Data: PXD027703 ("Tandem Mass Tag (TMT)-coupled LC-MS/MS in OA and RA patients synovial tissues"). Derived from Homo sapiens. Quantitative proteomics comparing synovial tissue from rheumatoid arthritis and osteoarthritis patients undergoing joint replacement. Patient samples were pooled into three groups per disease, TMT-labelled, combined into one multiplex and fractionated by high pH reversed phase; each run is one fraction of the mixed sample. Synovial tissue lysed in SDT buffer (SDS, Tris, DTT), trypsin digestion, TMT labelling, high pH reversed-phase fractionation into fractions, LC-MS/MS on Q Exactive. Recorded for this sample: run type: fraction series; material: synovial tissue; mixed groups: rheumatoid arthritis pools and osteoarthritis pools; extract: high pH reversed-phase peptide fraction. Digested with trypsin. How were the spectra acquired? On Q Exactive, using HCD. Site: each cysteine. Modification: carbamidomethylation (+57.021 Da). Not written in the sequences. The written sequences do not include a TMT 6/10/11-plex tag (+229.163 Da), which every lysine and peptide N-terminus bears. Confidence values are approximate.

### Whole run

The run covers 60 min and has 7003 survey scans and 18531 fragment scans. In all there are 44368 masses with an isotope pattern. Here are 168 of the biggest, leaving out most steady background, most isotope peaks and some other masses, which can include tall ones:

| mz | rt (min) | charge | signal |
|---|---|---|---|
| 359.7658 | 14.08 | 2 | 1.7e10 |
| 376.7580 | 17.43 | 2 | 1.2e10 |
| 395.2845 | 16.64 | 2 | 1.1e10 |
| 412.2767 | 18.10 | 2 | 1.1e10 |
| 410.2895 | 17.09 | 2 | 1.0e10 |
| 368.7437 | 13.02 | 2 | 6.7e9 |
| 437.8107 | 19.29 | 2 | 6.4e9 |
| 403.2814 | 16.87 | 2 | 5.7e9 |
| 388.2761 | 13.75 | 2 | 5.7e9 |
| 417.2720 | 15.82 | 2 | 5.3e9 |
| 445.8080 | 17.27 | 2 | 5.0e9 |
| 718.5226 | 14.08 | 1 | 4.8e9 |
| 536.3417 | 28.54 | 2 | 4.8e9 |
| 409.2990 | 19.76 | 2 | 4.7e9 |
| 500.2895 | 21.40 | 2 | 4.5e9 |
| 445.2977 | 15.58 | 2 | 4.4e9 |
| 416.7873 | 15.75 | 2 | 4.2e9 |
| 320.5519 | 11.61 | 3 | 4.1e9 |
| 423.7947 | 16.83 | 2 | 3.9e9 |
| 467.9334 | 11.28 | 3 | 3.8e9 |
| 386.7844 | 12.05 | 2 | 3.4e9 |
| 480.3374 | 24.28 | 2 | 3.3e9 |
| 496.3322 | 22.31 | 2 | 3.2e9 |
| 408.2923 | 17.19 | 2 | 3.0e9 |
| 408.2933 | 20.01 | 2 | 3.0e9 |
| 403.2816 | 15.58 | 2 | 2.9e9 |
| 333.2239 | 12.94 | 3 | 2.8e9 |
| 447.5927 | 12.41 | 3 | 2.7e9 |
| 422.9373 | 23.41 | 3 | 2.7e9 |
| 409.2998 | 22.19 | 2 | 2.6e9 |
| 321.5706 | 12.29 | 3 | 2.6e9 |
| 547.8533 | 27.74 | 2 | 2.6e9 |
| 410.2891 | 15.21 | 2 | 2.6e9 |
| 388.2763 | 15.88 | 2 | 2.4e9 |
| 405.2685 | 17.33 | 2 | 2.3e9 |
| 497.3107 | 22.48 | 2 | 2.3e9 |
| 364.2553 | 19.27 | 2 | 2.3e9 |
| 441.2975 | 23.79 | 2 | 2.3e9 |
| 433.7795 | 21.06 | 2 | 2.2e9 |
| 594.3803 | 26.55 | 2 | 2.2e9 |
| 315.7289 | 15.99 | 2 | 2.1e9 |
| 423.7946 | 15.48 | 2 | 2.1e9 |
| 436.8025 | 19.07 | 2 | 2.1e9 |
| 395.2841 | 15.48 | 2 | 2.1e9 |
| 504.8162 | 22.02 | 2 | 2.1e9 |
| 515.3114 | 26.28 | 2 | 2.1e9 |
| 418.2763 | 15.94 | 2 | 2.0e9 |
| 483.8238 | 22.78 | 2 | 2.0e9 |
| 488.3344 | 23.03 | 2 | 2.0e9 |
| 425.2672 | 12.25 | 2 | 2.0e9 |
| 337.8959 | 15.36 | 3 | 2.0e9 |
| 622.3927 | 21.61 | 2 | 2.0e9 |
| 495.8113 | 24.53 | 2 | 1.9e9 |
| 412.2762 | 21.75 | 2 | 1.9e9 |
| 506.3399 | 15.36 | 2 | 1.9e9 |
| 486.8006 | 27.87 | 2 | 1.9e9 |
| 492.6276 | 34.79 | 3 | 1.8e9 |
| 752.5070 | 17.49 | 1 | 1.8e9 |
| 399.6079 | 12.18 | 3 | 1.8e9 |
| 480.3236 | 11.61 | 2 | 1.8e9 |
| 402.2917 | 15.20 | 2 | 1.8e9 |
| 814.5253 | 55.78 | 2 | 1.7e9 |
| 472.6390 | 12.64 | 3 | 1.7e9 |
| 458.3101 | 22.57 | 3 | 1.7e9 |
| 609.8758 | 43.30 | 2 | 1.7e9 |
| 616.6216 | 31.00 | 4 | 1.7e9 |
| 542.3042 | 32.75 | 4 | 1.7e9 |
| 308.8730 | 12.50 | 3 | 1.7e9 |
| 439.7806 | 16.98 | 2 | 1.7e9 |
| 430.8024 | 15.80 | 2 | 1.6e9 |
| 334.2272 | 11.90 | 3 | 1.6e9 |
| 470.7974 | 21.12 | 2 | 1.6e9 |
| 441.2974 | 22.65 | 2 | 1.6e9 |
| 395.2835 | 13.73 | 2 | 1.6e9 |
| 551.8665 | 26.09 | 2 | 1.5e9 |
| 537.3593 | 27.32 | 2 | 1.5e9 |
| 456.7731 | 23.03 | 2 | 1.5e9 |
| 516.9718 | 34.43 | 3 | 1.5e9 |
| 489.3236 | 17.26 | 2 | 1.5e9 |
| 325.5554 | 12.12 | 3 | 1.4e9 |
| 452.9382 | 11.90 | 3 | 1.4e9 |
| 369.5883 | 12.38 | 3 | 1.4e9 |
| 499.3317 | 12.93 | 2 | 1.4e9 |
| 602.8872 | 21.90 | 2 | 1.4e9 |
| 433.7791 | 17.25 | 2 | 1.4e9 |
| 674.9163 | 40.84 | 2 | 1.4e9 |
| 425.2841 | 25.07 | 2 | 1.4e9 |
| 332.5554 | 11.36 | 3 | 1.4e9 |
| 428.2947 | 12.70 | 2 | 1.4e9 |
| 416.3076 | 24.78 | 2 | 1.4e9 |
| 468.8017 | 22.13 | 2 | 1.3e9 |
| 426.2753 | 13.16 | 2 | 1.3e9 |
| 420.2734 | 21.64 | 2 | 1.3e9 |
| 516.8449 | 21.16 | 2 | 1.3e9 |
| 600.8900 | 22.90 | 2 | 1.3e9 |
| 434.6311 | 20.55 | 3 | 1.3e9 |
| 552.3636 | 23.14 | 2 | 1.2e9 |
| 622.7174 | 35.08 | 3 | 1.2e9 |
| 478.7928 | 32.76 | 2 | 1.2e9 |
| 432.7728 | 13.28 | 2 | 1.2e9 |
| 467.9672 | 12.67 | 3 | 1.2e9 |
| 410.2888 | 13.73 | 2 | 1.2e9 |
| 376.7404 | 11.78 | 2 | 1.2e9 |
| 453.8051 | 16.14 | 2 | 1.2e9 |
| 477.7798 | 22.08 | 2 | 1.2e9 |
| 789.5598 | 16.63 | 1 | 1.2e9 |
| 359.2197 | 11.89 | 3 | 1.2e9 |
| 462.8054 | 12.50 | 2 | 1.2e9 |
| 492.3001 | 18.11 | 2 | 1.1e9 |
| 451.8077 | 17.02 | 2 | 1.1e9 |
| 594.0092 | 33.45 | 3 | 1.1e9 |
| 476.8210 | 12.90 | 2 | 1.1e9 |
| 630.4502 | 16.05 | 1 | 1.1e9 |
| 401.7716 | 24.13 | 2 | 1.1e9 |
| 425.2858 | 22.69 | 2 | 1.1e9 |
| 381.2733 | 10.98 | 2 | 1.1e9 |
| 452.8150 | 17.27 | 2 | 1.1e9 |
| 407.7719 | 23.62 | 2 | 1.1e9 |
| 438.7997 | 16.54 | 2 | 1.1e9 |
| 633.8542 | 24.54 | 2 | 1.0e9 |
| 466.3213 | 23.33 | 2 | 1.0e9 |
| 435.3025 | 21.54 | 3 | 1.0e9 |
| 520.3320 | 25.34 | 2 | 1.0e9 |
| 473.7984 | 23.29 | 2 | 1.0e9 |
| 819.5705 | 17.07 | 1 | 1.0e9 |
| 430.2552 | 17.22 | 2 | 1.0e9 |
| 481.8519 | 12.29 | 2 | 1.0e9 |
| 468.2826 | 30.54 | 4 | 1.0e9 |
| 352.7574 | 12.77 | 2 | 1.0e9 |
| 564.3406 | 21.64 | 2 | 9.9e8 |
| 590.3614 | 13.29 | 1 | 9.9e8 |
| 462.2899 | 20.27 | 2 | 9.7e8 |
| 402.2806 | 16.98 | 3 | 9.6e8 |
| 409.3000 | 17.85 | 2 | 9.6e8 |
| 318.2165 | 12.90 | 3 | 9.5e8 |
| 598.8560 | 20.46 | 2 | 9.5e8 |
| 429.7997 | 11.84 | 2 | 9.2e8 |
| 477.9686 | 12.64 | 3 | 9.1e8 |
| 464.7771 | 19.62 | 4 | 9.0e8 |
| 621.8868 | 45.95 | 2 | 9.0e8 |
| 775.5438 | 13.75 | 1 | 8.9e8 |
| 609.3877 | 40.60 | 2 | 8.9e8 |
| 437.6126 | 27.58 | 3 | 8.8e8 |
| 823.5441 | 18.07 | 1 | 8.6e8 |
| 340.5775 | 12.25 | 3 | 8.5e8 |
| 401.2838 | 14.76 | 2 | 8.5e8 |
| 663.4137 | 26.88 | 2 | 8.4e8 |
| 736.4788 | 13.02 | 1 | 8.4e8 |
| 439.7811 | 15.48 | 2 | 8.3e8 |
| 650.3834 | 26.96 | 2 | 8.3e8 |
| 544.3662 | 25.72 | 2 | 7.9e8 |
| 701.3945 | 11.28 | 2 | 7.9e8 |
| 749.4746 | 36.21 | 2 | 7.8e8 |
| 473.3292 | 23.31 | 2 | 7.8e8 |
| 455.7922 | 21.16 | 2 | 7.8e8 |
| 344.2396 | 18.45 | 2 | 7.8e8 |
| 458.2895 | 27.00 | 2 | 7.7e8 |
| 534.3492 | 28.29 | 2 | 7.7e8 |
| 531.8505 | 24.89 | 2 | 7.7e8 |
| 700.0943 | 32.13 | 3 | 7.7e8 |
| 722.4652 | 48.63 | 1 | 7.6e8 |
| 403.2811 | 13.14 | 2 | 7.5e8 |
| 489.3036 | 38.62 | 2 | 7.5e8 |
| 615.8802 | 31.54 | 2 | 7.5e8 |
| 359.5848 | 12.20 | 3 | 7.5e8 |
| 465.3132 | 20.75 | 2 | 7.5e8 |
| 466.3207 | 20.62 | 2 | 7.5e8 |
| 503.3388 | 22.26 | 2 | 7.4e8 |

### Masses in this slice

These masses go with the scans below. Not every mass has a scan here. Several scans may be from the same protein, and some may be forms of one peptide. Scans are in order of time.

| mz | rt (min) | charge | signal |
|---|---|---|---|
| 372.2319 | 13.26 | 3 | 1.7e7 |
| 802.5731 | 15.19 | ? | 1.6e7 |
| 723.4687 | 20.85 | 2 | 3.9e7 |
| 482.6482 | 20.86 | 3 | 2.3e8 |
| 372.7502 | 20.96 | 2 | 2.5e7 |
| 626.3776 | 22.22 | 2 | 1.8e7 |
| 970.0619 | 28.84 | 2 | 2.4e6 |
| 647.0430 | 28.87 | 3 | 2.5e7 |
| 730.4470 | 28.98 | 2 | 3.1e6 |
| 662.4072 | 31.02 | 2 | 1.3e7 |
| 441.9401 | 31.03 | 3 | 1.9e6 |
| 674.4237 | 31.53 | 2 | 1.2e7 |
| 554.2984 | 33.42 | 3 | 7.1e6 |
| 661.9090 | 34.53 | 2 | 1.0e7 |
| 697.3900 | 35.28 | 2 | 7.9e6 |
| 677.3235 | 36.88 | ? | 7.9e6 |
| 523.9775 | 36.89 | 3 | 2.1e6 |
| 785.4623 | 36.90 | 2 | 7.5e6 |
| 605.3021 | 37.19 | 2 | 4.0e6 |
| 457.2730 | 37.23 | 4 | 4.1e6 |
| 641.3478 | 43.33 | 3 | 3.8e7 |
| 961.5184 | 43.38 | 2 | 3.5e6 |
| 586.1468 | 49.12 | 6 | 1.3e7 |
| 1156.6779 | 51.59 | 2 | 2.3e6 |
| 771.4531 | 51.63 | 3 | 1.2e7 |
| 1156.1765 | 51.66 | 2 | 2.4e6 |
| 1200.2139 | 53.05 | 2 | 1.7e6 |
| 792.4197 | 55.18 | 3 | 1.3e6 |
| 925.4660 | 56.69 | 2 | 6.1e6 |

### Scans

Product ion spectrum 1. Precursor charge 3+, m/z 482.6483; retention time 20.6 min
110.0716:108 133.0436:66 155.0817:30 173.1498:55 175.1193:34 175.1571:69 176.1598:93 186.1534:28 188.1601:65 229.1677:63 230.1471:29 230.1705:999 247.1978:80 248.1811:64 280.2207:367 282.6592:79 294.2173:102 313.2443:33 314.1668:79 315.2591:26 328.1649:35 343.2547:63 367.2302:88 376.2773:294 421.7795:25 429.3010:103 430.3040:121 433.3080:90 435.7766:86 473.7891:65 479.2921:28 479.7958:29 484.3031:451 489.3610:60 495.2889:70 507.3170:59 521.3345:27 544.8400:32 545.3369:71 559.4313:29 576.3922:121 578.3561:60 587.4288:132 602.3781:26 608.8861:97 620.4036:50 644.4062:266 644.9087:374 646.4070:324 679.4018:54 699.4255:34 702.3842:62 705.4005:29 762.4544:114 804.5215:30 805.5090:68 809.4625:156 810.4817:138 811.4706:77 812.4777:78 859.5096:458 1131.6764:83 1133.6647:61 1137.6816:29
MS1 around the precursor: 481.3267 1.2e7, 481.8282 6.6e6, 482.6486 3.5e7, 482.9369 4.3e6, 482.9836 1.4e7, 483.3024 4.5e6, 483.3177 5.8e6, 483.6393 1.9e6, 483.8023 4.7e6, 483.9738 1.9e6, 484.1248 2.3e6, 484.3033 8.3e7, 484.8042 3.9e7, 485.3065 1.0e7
Matches:
1. KPGESLK	98%
Explained peaks: 230.1705 [intact tag] | 294.2173 [b(1)++] | 376.2773 [y(1)] | 435.7766 [b(4)++] | 479.2921 [b(5)++] | 479.7958 [b(5)++ iso1] | 489.3610 [y(2)] | 559.4313 [a(1)] | 576.3922 [y(3)] | 587.4288 [b(1)] | 762.4544 [y(5)] | 859.5096 [y(6)]

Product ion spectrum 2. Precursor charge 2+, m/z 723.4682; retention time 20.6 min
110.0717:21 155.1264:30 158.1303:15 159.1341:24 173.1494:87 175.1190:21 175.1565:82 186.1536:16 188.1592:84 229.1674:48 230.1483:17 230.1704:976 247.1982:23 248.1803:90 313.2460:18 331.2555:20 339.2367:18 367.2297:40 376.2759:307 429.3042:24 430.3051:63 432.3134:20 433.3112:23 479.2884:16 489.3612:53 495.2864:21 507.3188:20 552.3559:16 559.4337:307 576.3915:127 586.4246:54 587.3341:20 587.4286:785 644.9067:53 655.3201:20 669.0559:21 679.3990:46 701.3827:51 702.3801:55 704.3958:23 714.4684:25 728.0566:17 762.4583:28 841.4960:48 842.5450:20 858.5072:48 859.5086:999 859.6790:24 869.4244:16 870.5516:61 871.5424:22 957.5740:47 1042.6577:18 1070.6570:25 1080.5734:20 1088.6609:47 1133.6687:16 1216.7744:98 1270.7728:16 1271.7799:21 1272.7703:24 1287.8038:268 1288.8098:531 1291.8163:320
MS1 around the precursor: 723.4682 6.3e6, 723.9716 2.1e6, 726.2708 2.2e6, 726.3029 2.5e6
The same neutral mass as scan 1, in a different charge state and at about the same time. Recurring here: scan 1's b(1), b(5)++, y(1), y(2), y(3), y(5) and y(6).
Matches:
1. KPGESLK	95%
Explained peaks: 230.1704 [intact tag] | 376.2759 [y(1)] | 479.2884 [b(5)++] | 489.3612 [y(2)] | 559.4337 [a(1)] | 576.3915 [y(3)] | 587.4286 [b(1)] | 714.4684 [precursor-H2O++] | 762.4583 [y(5)] | 841.4960 [y(6)-H2O] | 842.5450 [a(4)] | 859.5086 [y(6)] | 870.5516 [b(4)] | 957.5740 [b(5)] | 1070.6570 [b(6)]

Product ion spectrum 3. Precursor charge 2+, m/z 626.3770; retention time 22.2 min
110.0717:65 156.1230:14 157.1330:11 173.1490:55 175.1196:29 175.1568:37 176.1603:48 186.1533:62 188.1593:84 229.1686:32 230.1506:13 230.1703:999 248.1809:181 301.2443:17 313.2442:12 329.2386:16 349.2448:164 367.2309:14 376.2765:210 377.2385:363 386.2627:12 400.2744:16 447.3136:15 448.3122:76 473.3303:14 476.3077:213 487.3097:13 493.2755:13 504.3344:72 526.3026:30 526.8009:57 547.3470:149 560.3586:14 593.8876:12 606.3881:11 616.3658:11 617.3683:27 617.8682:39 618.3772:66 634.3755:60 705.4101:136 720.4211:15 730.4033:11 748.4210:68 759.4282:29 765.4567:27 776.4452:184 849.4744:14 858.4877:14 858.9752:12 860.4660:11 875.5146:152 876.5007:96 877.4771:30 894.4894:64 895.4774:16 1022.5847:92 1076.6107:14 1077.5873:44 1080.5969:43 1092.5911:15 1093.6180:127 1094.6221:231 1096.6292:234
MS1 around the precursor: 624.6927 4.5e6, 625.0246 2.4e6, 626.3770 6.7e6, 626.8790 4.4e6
Matches:
1. FVASNQK	99%
Explained peaks: 230.1703 [intact tag] | 349.2448 [a(1)] | 376.2765 [y(1)] | 377.2385 [b(1)] | 448.3122 [a(2)] | 476.3077 [b(2)] | 487.3097 [y(2)-NH3] | 504.3344 [y(2)] | 547.3470 [b(3)] | 616.3658 [b(4)-H2O] | 617.3683 [precursor-H2O++] | 617.8682 [precursor-NH3++] | 618.3772 [y(3)] | 634.3755 [b(4)] | 705.4101 [y(4)] | 720.4211 [a(5)] | 730.4033 [b(5)-H2O] | 748.4210 [b(5)] | 776.4452 [y(5)] | 858.4877 [y(6)-NH3] | 875.5146 [y(6)]

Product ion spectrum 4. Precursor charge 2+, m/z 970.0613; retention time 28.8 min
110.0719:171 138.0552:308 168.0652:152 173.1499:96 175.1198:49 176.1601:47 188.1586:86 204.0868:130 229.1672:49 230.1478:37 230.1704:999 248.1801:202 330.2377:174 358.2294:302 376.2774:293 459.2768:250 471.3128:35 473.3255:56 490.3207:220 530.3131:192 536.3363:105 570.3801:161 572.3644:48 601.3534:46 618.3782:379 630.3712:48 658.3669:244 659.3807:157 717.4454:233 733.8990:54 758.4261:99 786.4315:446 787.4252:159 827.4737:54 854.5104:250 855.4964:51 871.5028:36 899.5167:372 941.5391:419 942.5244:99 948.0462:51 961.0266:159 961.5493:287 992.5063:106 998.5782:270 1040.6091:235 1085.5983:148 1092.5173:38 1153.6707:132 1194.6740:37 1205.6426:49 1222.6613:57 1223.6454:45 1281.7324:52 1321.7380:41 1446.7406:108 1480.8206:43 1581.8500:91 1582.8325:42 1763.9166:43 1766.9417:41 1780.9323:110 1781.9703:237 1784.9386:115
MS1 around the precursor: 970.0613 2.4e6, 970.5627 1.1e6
Matches:
1. QTAQQIVSHVQNK	99%
Explained peaks: 110.0719 [imm H] | 230.1704 [intact tag] | 330.2377 [a(1)] | 358.2294 [b(1)] | 376.2774 [y(1)] | 459.2768 [b(2)] | 490.3207 [y(2)] | 530.3131 [b(3)] | 601.3534 [y(3)-NH3] | 618.3782 [y(3)] | 658.3669 [b(4)] | 717.4454 [y(4)] | 786.4315 [b(5)] | 854.5104 [y(5)] | 899.5167 [b(6)] | 941.5391 [y(6)] | 961.5493 [precursor-NH3++] | 998.5782 [b(7)] | 1040.6091 [y(7)] | 1085.5983 [b(8)] | 1153.6707 [y(8)] | 1194.6740 [a(9)] | 1205.6426 [b(9)-NH3] | 1222.6613 [b(9)] | 1281.7324 [y(9)] | 1321.7380 [b(10)] | 1480.8206 [y(11)]

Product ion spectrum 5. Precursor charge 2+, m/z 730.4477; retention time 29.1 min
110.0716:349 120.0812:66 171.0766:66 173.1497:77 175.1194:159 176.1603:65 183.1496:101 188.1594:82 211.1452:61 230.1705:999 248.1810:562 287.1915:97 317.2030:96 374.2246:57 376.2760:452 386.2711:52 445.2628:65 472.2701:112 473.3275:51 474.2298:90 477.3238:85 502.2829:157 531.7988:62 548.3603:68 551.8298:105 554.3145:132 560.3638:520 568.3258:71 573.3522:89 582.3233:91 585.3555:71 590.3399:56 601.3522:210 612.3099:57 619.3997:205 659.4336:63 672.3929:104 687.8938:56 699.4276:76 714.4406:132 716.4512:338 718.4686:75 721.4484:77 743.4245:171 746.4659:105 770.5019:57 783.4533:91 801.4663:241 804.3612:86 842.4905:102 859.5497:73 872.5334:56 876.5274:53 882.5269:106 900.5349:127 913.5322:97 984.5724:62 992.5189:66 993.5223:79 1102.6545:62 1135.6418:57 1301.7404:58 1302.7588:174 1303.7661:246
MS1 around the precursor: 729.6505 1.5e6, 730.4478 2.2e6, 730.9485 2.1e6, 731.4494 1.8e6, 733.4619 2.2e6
Matches:
1. SGAGVISVPSK	99%
Explained peaks: 230.1705 [intact tag] | 317.2030 [b(1)] | 374.2246 [b(2)] | 376.2760 [y(1)] | 445.2628 [b(3)] | 502.2829 [b(4)] | 560.3638 [y(3)] | 601.3522 [b(5)] | 659.4336 [y(4)] | 714.4406 [b(6)] | 721.4484 [precursor-H2O++] | 746.4659 [y(5)] | 783.4533 [b(7)-H2O] | 801.4663 [b(7)] | 859.5497 [y(6)] | 882.5269 [b(8)-H2O] | 900.5349 [b(8)]
Likely also present: GGGALSAVAATK/2 at m/z 730.95, with 472.2701 [b(4)] | 477.3238 [y(2)] | 548.3603 [y(3)] | 585.3555 [b(5)] | 619.3997 [y(4)] | 672.3929 [b(6)] | 718.4686 [y(5)] | 743.4245 [b(7)] | 842.4905 [b(8)] | 913.5322 [b(9)] | 984.5724 [b(10)]

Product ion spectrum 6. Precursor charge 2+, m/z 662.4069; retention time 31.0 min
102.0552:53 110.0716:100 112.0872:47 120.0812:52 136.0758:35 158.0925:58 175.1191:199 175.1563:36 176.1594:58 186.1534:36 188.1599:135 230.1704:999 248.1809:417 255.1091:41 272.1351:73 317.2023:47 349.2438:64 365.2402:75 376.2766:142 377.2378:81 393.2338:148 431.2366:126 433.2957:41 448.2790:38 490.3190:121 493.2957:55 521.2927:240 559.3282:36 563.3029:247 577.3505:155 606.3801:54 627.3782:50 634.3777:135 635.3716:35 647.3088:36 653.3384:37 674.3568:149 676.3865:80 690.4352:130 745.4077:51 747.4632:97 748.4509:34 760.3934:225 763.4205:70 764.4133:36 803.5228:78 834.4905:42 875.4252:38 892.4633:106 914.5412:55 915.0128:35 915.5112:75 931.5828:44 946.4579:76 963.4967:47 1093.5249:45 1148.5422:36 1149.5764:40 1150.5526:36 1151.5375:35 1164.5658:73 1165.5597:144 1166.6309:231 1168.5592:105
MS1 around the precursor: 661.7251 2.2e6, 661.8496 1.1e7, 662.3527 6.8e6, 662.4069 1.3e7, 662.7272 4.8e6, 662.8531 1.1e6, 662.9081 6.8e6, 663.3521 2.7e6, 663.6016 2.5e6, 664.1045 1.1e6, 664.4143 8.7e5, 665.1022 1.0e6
Matches:
1. YQILSNK	98%
Explained peaks: 136.0758 [imm Y] | 230.1704 [intact tag] | 365.2402 [a(1)] | 376.2766 [y(1)] | 393.2338 [b(1)] | 490.3190 [y(2)] | 493.2957 [a(2)] | 521.2927 [b(2)] | 577.3505 [y(3)] | 606.3801 [a(3)] | 634.3777 [b(3)] | 690.4352 [y(4)] | 747.4632 [b(4)] | 803.5228 [y(5)] | 834.4905 [b(5)] | 931.5828 [y(6)]

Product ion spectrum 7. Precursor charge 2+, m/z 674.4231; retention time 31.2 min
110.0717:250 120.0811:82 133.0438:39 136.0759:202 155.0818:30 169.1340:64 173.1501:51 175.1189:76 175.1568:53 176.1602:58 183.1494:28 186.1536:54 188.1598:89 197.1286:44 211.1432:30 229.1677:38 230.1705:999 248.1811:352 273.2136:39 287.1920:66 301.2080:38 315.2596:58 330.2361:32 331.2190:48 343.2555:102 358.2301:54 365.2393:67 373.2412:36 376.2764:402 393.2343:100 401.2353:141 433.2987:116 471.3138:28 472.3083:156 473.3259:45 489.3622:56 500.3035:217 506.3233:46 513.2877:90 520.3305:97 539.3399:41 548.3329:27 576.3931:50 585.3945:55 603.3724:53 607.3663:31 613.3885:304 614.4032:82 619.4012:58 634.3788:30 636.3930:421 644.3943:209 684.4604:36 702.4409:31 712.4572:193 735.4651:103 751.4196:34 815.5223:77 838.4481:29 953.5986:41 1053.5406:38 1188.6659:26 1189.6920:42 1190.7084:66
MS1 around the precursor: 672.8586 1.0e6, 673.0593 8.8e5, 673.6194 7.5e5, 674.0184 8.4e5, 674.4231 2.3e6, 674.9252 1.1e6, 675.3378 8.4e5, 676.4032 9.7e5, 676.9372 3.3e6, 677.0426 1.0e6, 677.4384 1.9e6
Matches:
1. GNVIVPYK	99%
Explained peaks: 136.0759 [imm Y] | 230.1705 [intact tag] | 287.1920 [b(1)] | 373.2412 [a(2)] | 376.2764 [y(1)] | 401.2353 [b(2)] | 472.3083 [a(3)] | 500.3035 [b(3)] | 539.3399 [y(2)] | 585.3945 [a(4)] | 613.3885 [b(4)] | 636.3930 [y(3)] | 684.4604 [a(5)] | 712.4572 [b(5)] | 735.4651 [y(4)]

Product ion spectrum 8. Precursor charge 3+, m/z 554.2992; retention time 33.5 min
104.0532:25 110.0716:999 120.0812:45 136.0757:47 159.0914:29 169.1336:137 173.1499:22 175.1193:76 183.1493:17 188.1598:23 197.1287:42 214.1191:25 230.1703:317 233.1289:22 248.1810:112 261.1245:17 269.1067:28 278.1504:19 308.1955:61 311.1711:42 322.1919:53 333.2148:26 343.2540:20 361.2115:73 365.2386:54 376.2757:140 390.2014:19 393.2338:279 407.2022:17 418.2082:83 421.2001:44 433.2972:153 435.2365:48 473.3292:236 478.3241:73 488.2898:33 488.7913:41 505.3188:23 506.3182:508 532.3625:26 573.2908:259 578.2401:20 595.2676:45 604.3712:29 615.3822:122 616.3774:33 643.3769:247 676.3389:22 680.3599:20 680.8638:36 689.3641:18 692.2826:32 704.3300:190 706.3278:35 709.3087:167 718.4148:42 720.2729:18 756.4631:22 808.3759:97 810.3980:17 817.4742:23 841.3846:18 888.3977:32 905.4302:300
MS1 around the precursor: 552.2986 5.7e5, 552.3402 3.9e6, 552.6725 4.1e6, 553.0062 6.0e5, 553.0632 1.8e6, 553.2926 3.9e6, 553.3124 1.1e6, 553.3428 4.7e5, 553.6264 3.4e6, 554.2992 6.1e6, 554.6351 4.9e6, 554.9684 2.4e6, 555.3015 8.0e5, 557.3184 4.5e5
Matches:
1. YLHIPVNCPYR	99%
Explained peaks: 110.0716 [imm H] | 136.0757 [imm Y] | 169.1336 [internal PV-CO] | 175.1193 [y(1)] | 197.1287 [internal PV] | 214.1191 [internal VN] | 230.1703 [intact tag] | 233.1289 [internal PY-CO] | 261.1245 [internal PY] | 311.1711 [internal PVN] | 322.1919 [b(3)++] | 365.2386 [a(1)] | 393.2338 [b(1)] | 418.2082 [y(3)-NH3] | 435.2365 [y(3)] | 478.3241 [a(2)] | 506.3182 [b(2)] | 578.2401 [y(4)-NH3] | 595.2676 [y(4)] | 615.3822 [a(3)] | 643.3769 [b(3)] | 692.2826 [y(5)-NH3] | 709.3087 [y(5)] | 756.4631 [b(4)] | 808.3759 [y(6)] | 888.3977 [y(7)-NH3] | 905.4302 [y(7)]

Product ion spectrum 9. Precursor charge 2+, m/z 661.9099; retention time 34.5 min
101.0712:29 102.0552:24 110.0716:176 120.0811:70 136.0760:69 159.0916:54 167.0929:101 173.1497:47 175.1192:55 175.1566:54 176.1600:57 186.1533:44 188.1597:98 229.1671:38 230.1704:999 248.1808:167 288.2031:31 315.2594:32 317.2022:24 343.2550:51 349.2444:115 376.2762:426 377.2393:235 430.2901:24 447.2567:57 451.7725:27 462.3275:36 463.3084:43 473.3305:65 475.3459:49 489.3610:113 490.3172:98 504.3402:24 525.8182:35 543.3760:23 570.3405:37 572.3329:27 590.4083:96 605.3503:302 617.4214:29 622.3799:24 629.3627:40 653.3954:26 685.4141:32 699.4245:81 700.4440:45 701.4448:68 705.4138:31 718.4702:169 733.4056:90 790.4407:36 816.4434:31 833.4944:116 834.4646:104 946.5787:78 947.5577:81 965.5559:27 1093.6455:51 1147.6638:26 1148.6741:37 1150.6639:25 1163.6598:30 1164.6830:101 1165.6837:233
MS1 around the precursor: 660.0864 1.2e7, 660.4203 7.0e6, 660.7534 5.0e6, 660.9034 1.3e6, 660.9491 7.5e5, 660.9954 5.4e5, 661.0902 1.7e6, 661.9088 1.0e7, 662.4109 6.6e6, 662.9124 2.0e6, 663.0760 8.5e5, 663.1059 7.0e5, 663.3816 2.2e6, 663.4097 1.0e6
Matches:
1. FIDQTLK	99%
Explained peaks: 101.0712 [imm Q] | 120.0811 [imm F] | 230.1704 [intact tag] | 349.2444 [a(1)] | 376.2762 [y(1)] | 377.2393 [b(1)] | 462.3275 [a(2)] | 489.3610 [y(2)] | 590.4083 [y(3)] | 605.3503 [b(3)] | 653.3954 [precursor-NH3++] | 701.4448 [y(4)-NH3] | 705.4138 [a(4)] | 718.4702 [y(4)] | 733.4056 [b(4)] | 816.4434 [b(5)-H2O] | 833.4944 [y(5)] | 834.4646 [b(5)] | 946.5787 [y(6)]

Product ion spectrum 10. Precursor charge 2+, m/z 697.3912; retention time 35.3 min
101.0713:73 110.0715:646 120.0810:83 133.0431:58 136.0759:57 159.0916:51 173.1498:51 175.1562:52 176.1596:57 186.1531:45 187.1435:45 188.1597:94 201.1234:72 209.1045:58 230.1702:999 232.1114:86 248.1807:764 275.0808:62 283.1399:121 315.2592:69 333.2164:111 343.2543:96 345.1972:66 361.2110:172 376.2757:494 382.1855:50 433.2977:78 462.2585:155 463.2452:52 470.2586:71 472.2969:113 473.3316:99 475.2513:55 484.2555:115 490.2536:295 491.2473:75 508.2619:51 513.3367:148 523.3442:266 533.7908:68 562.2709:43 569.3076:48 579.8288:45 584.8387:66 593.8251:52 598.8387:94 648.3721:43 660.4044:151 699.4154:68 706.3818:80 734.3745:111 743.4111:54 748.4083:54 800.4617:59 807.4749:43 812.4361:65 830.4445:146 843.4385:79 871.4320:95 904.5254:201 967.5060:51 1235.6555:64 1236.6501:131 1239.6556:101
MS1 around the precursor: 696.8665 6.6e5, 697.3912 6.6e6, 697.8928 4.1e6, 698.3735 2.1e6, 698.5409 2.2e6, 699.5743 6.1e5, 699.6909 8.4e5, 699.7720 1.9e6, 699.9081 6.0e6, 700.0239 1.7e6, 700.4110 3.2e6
Matches:
1. MEPFHFK	99%
Explained peaks: 110.0715 [imm H] | 120.0810 [imm F] | 230.1702 [intact tag] | 333.2164 [a(1)] | 361.2110 [b(1)] | 376.2757 [y(1)] | 382.1855 [internal PFH] | 462.2585 [a(2)] | 490.2536 [b(2)] | 523.3442 [y(2)] | 660.4044 [y(3)] | 706.3818 [a(4)] | 734.3745 [b(4)] | 807.4749 [y(4)] | 843.4385 [a(5)] | 871.4320 [b(5)] | 904.5254 [y(5)]

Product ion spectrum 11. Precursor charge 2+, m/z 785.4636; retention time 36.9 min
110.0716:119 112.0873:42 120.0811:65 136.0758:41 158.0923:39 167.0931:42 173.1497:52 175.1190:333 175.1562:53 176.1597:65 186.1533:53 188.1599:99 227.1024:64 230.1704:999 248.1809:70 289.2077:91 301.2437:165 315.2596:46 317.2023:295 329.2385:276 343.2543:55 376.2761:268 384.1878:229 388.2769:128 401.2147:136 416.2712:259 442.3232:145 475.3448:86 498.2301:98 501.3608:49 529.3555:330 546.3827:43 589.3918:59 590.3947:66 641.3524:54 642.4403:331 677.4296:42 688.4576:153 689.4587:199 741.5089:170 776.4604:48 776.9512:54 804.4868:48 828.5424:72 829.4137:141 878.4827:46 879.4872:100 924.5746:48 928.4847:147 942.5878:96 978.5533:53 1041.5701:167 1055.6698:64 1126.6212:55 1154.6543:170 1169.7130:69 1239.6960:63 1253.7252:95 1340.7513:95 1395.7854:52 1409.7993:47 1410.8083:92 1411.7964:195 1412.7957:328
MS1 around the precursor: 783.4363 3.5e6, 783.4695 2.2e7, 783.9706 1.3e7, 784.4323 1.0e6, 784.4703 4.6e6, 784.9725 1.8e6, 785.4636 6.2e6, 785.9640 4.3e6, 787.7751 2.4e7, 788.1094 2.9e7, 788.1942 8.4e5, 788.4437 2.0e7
Matches:
1. SVLLVSNLNPER	99%
Explained peaks: 112.0873 [imm R-NH3] | 158.0923 [y(1)-NH3] | 175.1190 [y(1)] | 227.1024 [internal PE] | 230.1704 [intact tag] | 289.2077 [a(1)] | 317.2023 [b(1)] | 384.1878 [y(3)-NH3] | 388.2769 [a(2)] | 401.2147 [y(3)] | 416.2712 [b(2)] | 498.2301 [y(4)-NH3] | 501.3608 [a(3)] | 529.3555 [b(3)] | 642.4403 [b(4)] | 741.5089 [b(5)] | 776.4604 [precursor-H2O++] | 776.9512 [precursor-NH3++] | 828.5424 [b(6)] | 829.4137 [y(7)] | 924.5746 [b(7)-H2O] | 928.4847 [y(8)] | 942.5878 [b(7)] | 1041.5701 [y(9)] | 1055.6698 [b(8)] | 1154.6543 [y(10)] | 1169.7130 [b(9)] | 1253.7252 [y(11)]

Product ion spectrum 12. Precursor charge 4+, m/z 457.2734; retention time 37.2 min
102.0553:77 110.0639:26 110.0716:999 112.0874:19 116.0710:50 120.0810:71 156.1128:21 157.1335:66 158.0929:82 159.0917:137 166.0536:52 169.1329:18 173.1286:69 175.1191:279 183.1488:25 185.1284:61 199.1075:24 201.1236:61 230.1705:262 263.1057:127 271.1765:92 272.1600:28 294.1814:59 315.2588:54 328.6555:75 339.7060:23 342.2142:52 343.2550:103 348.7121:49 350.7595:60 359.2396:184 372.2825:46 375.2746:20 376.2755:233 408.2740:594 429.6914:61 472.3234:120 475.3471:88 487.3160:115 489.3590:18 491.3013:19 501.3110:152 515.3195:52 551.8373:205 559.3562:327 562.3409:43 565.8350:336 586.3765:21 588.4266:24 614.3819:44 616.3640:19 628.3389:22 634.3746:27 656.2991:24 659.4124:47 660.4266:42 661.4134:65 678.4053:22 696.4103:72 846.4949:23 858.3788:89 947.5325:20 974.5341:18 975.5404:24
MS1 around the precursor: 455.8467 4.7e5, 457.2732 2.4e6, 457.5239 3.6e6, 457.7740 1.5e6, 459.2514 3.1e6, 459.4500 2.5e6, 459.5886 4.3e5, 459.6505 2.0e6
Matches:
1. LKDWEHSIALR	99%
Explained peaks: 102.0553 [imm E] | 110.0716 [imm H] | 112.0874 [imm R-NH3] | 157.1335 [internal IA-CO] | 158.0929 [y(1)-NH3] | 159.0917 [imm W] | 173.1286 [internal SI-CO] | 175.1191 [y(1)] | 185.1284 [internal IA] | 201.1236 [internal SI] | 230.1705 [intact tag] | 271.1765 [y(2)-NH3] | 272.1600 [internal SIA] | 315.2588 [a(1)] | 339.7060 [y(6)-H2O++] | 342.2142 [y(3)-NH3] | 343.2550 [b(1)] | 348.7121 [y(6)++] | 350.7595 [b(2)++] | 359.2396 [y(3)] | 408.2740 [b(3)++] | 472.3234 [y(4)] | 501.3110 [b(4)++] | 559.3562 [y(5)] | 565.8350 [b(5)++] | 678.4053 [y(6)-H2O] | 696.4103 [y(6)]

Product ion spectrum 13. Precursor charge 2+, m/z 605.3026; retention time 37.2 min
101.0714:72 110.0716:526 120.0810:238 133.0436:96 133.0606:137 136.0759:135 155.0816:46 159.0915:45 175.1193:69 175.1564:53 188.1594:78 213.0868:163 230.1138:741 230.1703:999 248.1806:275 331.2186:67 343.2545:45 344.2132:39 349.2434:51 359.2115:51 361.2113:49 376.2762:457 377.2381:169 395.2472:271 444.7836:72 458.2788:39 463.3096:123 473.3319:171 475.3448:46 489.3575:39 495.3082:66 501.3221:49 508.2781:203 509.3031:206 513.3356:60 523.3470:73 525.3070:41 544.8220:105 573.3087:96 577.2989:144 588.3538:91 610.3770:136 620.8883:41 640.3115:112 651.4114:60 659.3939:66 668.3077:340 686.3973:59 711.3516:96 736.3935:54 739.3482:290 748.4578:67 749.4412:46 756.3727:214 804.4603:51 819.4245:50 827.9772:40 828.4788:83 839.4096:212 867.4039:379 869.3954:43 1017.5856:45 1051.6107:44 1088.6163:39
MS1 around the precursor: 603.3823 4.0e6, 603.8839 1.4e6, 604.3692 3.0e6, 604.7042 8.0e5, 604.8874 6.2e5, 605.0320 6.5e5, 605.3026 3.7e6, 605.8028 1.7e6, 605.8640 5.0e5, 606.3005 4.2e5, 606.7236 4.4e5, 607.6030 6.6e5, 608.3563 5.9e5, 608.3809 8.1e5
Matches:
1. FMCAQLPN	99%
Explained peaks: 101.0714 [imm Q] | 120.0810 [imm F] | 133.0436 [imm C(cam)] | 133.0606 [y(1)] | 213.0868 [y(2)-NH3] | 230.1138 [y(2)] | 230.1703 [intact tag] | 349.2434 [a(1)] | 377.2381 [b(1)] | 508.2781 [b(2)] | 640.3115 [a(3)] | 668.3077 [b(3)] | 711.3516 [a(4)] | 739.3482 [b(4)] | 839.4096 [a(5)] | 867.4039 [b(5)]

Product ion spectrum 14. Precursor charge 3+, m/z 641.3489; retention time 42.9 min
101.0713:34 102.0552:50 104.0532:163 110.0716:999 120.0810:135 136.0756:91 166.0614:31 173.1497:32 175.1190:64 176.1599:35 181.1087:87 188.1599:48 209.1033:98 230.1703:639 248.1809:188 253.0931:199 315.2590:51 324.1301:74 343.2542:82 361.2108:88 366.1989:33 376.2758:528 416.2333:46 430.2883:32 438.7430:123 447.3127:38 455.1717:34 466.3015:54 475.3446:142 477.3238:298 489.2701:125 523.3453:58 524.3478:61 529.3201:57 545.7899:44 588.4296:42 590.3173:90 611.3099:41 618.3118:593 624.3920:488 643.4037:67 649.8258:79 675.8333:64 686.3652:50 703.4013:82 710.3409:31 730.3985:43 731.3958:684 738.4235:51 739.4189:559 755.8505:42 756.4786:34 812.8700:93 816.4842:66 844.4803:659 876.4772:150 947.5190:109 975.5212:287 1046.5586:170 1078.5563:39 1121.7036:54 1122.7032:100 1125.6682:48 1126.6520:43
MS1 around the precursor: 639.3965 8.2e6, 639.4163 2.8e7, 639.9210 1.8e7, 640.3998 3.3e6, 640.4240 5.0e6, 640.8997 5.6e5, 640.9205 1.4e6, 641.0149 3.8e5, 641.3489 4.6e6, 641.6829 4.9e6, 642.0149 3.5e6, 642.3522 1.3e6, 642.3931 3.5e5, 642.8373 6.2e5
Matches:
1. MQELLMAHDFTK	99%
Explained peaks: 101.0713 [imm Q] | 102.0552 [imm E] | 104.0532 [imm M] | 110.0716 [imm H] | 120.0810 [imm F] | 181.1087 [internal AH-CO] | 209.1033 [internal AH] | 230.1703 [intact tag] | 253.0931 [internal HD] | 324.1301 [internal AHD] | 361.2108 [b(1)] | 376.2758 [y(1)] | 438.7430 [y(5)++] | 455.1717 [internal MAHD] | 477.3238 [y(2)] | 489.2701 [b(2)] | 590.3173 [a(3)] | 618.3118 [b(3)] | 624.3920 [y(3)] | 649.8258 [b(9)++] | 703.4013 [a(4)] | 731.3958 [b(4)] | 739.4189 [y(4)] | 816.4842 [a(5)] | 844.4803 [b(5)] | 876.4772 [y(5)] | 947.5190 [y(6)] | 975.5212 [b(6)] | 1046.5586 [b(7)] | 1078.5563 [y(7)]

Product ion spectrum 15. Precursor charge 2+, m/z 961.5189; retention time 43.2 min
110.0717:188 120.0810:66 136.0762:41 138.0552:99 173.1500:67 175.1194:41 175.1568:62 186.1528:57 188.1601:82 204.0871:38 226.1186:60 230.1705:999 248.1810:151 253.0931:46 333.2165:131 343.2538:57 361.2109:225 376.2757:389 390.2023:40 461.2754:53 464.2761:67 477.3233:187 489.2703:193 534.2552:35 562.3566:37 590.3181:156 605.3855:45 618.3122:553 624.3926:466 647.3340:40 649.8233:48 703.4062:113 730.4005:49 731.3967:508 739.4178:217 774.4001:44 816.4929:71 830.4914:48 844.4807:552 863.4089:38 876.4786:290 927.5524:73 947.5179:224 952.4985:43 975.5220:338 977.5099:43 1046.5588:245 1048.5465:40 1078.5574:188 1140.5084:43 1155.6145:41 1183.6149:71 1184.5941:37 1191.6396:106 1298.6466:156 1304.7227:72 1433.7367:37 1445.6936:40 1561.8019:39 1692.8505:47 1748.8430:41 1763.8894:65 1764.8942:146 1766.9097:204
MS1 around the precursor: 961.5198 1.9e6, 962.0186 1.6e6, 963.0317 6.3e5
Same neutral mass as scan 14, at another charge and at about the same time. Recurring here: that scan's b(9)++, y(1), y(2), y(3), y(4), y(5), y(6) and y(7).
Matches:
1. MQELLMAHDFTK	99%
Explained peaks: 110.0717 [imm H] | 120.0810 [imm F] | 230.1705 [intact tag] | 253.0931 [internal HD] | 333.2165 [a(1)] | 361.2109 [b(1)] | 376.2757 [y(1)] | 461.2754 [a(2)] | 477.3233 [y(2)] | 489.2703 [b(2)] | 590.3181 [a(3)] | 618.3122 [b(3)] | 624.3926 [y(3)] | 649.8233 [b(9)++] | 703.4062 [a(4)] | 731.3967 [b(4)] | 739.4178 [y(4)] | 844.4807 [b(5)] | 876.4786 [y(5)] | 947.5179 [y(6)] | 975.5220 [b(6)] | 1046.5588 [b(7)] | 1078.5574 [y(7)] | 1155.6145 [a(8)] | 1183.6149 [b(8)] | 1191.6396 [y(8)] | 1298.6466 [b(9)] | 1304.7227 [y(9)]

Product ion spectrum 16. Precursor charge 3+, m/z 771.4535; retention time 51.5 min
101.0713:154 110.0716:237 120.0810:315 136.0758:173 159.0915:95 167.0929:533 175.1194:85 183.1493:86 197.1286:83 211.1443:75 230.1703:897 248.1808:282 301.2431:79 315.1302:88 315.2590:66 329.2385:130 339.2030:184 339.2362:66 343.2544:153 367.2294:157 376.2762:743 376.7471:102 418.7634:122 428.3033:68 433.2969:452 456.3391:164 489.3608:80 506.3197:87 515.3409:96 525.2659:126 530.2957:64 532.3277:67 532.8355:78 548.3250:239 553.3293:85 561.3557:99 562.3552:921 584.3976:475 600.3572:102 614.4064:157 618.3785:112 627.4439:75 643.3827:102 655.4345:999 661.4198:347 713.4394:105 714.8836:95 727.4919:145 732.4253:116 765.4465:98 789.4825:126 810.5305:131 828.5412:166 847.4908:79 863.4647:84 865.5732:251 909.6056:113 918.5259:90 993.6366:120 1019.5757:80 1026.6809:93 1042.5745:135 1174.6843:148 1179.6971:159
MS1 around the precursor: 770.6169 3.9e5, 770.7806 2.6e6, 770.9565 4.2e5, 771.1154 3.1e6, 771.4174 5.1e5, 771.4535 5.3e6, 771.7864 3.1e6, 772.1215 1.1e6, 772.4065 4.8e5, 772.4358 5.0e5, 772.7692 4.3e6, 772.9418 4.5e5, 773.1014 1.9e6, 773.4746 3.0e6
Matches:
1. LLQAPLQADLTEQVWK selected as M+1	99%
Explained peaks: 101.0713 [imm Q] | 159.0915 [imm W] | 183.1493 [internal PL-CO] | 211.1443 [internal PL] | 230.1703 [intact tag] | 315.1302 [internal QAD] | 315.2590 [a(1)] | 339.2030 [internal PLQ] | 343.2544 [b(1)] | 376.2762 [y(1)] | 456.3391 [b(2)] | 525.2659 [internal PLQAD] | 562.3552 [y(2)] | 584.3976 [b(3)] | 627.4439 [a(4)] | 655.4345 [b(4)] | 661.4198 [y(3)] | 714.8836 [y(10)-H2O++] | 765.4465 [precursor-NH3+++] | 789.4825 [y(4)] | 865.5732 [b(6)] | 918.5259 [y(5)] | 993.6366 [b(7)] | 1019.5757 [y(6)] | 1179.6971 [b(9)]

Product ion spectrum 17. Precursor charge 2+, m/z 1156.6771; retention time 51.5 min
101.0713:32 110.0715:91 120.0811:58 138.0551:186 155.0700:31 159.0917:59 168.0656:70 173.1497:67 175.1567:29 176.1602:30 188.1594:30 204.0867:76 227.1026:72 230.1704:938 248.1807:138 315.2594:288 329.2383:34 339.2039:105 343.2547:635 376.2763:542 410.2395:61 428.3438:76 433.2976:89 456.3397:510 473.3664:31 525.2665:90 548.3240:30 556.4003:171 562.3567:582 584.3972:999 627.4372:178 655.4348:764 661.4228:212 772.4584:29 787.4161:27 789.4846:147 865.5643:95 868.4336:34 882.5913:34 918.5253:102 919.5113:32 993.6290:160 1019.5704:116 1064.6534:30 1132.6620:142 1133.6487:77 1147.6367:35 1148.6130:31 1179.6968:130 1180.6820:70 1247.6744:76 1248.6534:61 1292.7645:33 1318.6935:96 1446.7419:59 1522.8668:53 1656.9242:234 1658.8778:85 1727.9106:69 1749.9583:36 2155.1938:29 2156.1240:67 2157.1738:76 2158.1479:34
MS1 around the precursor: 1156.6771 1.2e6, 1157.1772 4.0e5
Matches:
1. LLQAPLQADLTEQVWK selected as M+1	99%
Explained peaks: 101.0713 [imm Q] | 159.0917 [imm W] | 230.1704 [intact tag] | 315.2594 [a(1)] | 339.2039 [internal PLQ] | 343.2547 [b(1)] | 376.2763 [y(1)] | 410.2395 [internal LQAP] | 428.3438 [a(2)] | 456.3397 [b(2)] | 525.2665 [internal PLQAD] | 556.4003 [a(3)] | 562.3567 [y(2)] | 584.3972 [b(3)] | 627.4372 [a(4)] | 655.4348 [b(4)] | 661.4228 [y(3)] | 772.4584 [y(4)-NH3] | 789.4846 [y(4)] | 865.5643 [b(6)] | 918.5253 [y(5)] | 919.5113 [y(14)-H2O++] | 993.6290 [b(7)] | 1019.5704 [y(6)] | 1064.6534 [b(8)] | 1132.6620 [y(7)] | 1179.6968 [b(9)] | 1247.6744 [y(8)] | 1292.7645 [b(10)] | 1522.8668 [b(12)] | 1656.9242 [y(12)]

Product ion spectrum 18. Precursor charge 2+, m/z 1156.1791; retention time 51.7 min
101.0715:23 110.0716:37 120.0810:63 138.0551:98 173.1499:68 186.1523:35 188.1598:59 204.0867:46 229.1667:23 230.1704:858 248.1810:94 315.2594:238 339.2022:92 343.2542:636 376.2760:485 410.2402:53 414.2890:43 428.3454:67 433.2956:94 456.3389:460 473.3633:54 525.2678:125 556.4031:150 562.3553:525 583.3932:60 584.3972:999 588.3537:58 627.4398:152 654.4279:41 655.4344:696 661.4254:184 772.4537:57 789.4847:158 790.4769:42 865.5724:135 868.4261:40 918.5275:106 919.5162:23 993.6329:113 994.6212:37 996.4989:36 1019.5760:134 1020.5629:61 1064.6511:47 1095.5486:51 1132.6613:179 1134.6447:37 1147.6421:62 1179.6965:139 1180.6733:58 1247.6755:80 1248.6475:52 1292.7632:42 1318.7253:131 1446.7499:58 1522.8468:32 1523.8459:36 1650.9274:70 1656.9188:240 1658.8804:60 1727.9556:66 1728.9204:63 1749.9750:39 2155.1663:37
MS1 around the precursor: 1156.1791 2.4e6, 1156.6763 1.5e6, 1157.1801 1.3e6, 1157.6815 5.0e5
Matches:
1. LLQAPLQADLTEQVWK	99%
Explained peaks: 101.0715 [imm Q] | 230.1704 [intact tag] | 315.2594 [a(1)] | 339.2022 [internal PLQ] | 343.2542 [b(1)] | 376.2760 [y(1)] | 410.2402 [internal LQAP] | 428.3454 [a(2)] | 456.3389 [b(2)] | 525.2678 [internal PLQAD] | 556.4031 [a(3)] | 562.3553 [y(2)] | 584.3972 [b(3)] | 627.4398 [a(4)] | 655.4344 [b(4)] | 661.4254 [y(3)] | 772.4537 [y(4)-NH3] | 789.4847 [y(4)] | 865.5724 [b(6)] | 918.5275 [y(5)] | 919.5162 [y(14)-H2O++] | 993.6329 [b(7)] | 1019.5760 [y(6)] | 1132.6613 [y(7)] | 1179.6965 [b(9)] | 1247.6755 [y(8)] | 1318.7253 [y(9)] | 1650.9274 [b(13)] | 1656.9188 [y(12)] | 1727.9556 [y(13)]

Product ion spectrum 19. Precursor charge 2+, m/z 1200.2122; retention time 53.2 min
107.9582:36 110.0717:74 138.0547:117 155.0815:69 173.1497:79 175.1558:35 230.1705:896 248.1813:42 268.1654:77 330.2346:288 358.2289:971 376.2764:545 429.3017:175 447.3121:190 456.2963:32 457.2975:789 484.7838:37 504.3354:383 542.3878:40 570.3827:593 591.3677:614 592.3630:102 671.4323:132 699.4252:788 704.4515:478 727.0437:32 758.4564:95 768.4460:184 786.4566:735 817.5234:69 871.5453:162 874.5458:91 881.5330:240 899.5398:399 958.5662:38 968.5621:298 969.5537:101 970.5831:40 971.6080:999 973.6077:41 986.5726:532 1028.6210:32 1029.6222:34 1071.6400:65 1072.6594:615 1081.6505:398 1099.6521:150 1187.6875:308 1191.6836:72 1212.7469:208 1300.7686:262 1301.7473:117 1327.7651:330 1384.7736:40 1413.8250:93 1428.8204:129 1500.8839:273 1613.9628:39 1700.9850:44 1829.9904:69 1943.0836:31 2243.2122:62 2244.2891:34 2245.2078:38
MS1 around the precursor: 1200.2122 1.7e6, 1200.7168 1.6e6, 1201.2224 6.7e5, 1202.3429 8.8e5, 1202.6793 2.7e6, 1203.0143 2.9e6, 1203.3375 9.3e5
Matches:
1. QVLESISIIDTPGILSGAK	99%
Explained peaks: 155.0815 [internal PG] | 230.1705 [intact tag] | 268.1654 [internal PGI] | 330.2346 [a(1)] | 358.2289 [b(1)] | 376.2764 [y(1)] | 429.3017 [a(2)] | 447.3121 [y(2)] | 457.2975 [b(2)] | 504.3354 [y(3)] | 542.3878 [a(3)] | 570.3827 [b(3)] | 591.3677 [y(4)] | 671.4323 [a(4)] | 699.4252 [b(4)] | 704.4515 [y(5)] | 758.4564 [a(5)] | 768.4460 [b(5)-H2O] | 786.4566 [b(5)] | 871.5453 [a(6)] | 881.5330 [b(6)-H2O] | 899.5398 [b(6)] | 968.5621 [b(7)-H2O] | 969.5537 [b(7)-NH3] | 971.6080 [y(8)] | 986.5726 [b(7)] | 1072.6594 [y(9)] | 1081.6505 [b(8)-H2O] | 1099.6521 [b(8)] | 1187.6875 [y(10)] | 1212.7469 [b(9)] | 1300.7686 [y(11)] | 1327.7651 [b(10)] | 1428.8204 [b(11)] | 1500.8839 [y(13)] | 1613.9628 [y(14)] | 1700.9850 [y(15)]

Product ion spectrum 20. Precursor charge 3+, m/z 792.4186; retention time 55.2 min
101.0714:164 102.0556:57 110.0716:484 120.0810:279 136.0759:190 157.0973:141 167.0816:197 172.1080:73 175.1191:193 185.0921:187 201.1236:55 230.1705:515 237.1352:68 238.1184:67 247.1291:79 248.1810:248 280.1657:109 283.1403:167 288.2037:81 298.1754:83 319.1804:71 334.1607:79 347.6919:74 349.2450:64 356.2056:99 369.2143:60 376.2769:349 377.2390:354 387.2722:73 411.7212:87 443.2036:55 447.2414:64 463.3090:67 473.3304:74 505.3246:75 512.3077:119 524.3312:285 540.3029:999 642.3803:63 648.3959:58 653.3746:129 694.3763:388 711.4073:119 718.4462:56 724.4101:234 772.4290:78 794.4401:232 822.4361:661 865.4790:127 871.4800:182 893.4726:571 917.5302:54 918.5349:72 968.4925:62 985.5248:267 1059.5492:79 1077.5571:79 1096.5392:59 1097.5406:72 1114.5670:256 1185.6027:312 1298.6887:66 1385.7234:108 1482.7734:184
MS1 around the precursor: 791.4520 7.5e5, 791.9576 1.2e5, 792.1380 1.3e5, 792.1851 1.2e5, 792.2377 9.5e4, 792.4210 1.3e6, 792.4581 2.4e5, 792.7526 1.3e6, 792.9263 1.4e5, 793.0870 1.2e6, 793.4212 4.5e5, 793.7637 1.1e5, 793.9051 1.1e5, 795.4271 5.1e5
Matches:
1. FYPGQAPSLAENFAEHVLR	99%
Explained peaks: 101.0714 [imm Q] | 102.0556 [imm E] | 110.0716 [imm H] | 120.0810 [imm F] | 136.0759 [imm Y] | 157.0973 [internal PS-CO] | 167.0816 [internal PS-H2O] | 175.1191 [y(1)] | 185.0921 [internal PS] | 201.1236 [internal SL] | 230.1705 [intact tag] | 237.1352 [internal HV] | 280.1657 [internal PSL-H2O] | 283.1403 [internal PGQ] | 288.2037 [y(2)] | 298.1754 [internal PSL] | 349.2450 [a(1)] | 369.2143 [internal APSL] | 377.2390 [b(1)] | 387.2722 [y(3)] | 512.3077 [a(2)] | 524.3312 [y(4)] | 540.3029 [b(2)] | 653.3746 [y(5)] | 694.3763 [b(4)] | 724.4101 [y(6)] | 794.4401 [a(5)] | 822.4361 [b(5)] | 865.4790 [a(6)] | 871.4800 [y(7)] | 893.4726 [b(6)] | 968.4925 [y(8)-NH3] | 985.5248 [y(8)] | 1059.5492 [b(8)-H2O] | 1077.5571 [b(8)] | 1097.5406 [y(9)-NH3] | 1114.5670 [y(9)] | 1185.6027 [y(10)] | 1298.6887 [y(11)] | 1385.7234 [y(12)] | 1482.7734 [y(13)]

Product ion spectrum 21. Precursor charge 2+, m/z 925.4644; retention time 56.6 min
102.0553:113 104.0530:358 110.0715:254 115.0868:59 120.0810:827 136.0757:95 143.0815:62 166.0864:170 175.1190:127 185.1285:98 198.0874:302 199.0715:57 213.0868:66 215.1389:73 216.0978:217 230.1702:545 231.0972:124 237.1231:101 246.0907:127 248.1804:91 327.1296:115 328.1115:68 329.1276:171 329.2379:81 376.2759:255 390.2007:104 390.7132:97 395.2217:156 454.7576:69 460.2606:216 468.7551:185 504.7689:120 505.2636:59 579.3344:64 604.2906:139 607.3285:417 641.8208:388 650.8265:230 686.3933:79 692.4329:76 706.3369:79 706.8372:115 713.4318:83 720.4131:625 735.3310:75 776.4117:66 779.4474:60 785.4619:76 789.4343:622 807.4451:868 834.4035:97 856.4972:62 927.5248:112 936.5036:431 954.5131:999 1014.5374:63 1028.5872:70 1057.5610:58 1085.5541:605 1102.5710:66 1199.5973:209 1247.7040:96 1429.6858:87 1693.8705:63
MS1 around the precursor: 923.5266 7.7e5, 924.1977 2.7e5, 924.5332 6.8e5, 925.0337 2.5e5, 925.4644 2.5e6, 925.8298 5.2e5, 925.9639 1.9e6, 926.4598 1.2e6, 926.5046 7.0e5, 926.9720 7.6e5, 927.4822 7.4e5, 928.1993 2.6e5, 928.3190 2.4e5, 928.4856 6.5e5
Matches:
1. TEFLSFMNTELAAF	99%
Explained peaks: 102.0553 [imm E] | 104.0530 [imm M] | 115.0868 [internal AA-CO] | 120.0810 [imm F] | 143.0815 [internal AA] | 166.0864 [y(1)] | 185.1285 [internal LA] | 198.0874 [internal NT-H2O] | 213.0868 [internal TE-H2O] | 216.0978 [internal NT] | 230.1702 [intact tag] | 231.0972 [internal TE] | 237.1231 [y(2)] | 246.0907 [internal MN] | 390.2007 [internal EFL] | 460.2606 [b(2)] | 579.3344 [a(3)] | 607.3285 [b(3)] | 720.4131 [b(4)] | 779.4474 [a(5)] | 789.4343 [b(5)-H2O] | 807.4451 [b(5)] | 936.5036 [b(6)-H2O] | 954.5131 [b(6)] | 1057.5610 [a(7)] | 1085.5541 [b(7)] | 1199.5973 [b(8)] | 1429.6858 [b(10)]

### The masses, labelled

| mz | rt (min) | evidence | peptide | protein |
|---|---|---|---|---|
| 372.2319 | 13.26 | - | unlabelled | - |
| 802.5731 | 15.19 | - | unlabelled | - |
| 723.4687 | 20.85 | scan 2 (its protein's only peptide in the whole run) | KPGESLK | IGHV5-51 (rests on one peptide) |
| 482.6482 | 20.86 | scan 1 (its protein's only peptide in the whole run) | KPGESLK | IGHV5-51 (rests on one peptide) |
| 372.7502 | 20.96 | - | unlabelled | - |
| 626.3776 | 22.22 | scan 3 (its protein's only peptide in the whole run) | FVASNQK | CD47 (rests on one peptide) |
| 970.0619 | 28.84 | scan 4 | QTAQQIVSHVQNK | FAM120A |
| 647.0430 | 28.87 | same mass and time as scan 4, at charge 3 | QTAQQIVSHVQNK | FAM120A |
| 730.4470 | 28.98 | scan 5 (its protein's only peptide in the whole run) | SGAGVISVPSK | ELAPOR2 (rests on one peptide) |
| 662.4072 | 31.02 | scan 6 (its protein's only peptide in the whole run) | YQILSNK | MYH4 (or a close relative) (rests on one peptide) |
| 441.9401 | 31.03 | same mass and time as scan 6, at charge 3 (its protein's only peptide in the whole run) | YQILSNK | MYH4 (or a close relative) (rests on one peptide) |
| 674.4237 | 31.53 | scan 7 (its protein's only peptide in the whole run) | GNVIVPYK | SLC8A1 (rests on one peptide) |
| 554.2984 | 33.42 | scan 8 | YLHIPVNCPYR | CAT |
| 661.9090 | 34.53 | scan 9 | FIDQTLK | SERPING1 |
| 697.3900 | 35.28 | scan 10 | MEPFHFK | SERPING1 |
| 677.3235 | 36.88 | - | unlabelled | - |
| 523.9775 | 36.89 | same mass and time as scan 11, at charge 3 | SVLLVSNLNPER | PTBP1 |
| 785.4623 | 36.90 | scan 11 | SVLLVSNLNPER | PTBP1 |
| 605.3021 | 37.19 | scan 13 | FMCAQLPN | EHD2 (or a close relative) |
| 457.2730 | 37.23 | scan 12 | LKDWEHSIALR | SCARA5 |
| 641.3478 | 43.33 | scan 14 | MQELLMAHDFTK | EHD2 |
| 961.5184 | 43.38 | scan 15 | MQELLMAHDFTK | EHD2 |
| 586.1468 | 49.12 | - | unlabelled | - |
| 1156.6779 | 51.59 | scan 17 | LLQAPLQADLTEQVWK selected as M+1 | SCARA5 |
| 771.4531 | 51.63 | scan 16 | LLQAPLQADLTEQVWK selected as M+1 | SCARA5 |
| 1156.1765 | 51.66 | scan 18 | LLQAPLQADLTEQVWK | SCARA5 |
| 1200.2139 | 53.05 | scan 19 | QVLESISIIDTPGILSGAK | EHD2 |
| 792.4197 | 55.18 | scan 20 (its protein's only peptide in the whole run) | FYPGQAPSLAENFAEHVLR | BCS1L (rests on one peptide) |
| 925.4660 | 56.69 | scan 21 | TEFLSFMNTELAAF | S100A11 |

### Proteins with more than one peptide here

- Scans 9 and 10: 2 peptides of Plasma protease C1 inhibitor (SERPING1, P05155). These scans cover residues 310-316 and 335-341 of its 500 residues.
- Scans 12, 16, 17 and 18: 2 peptides of Scavenger receptor class A member 5 (SCARA5, Q6ZMJ2). These scans cover residues 112-127 and 289-299 of its 495 residues.
- Scans 13, 14, 15 and 19: 3 peptides of EH domain-containing protein 2 (EHD2, Q9NZN4). These scans cover residues 136-162 and 359-370 of its 543 residues. 1 of the peptides could also come from a close relative.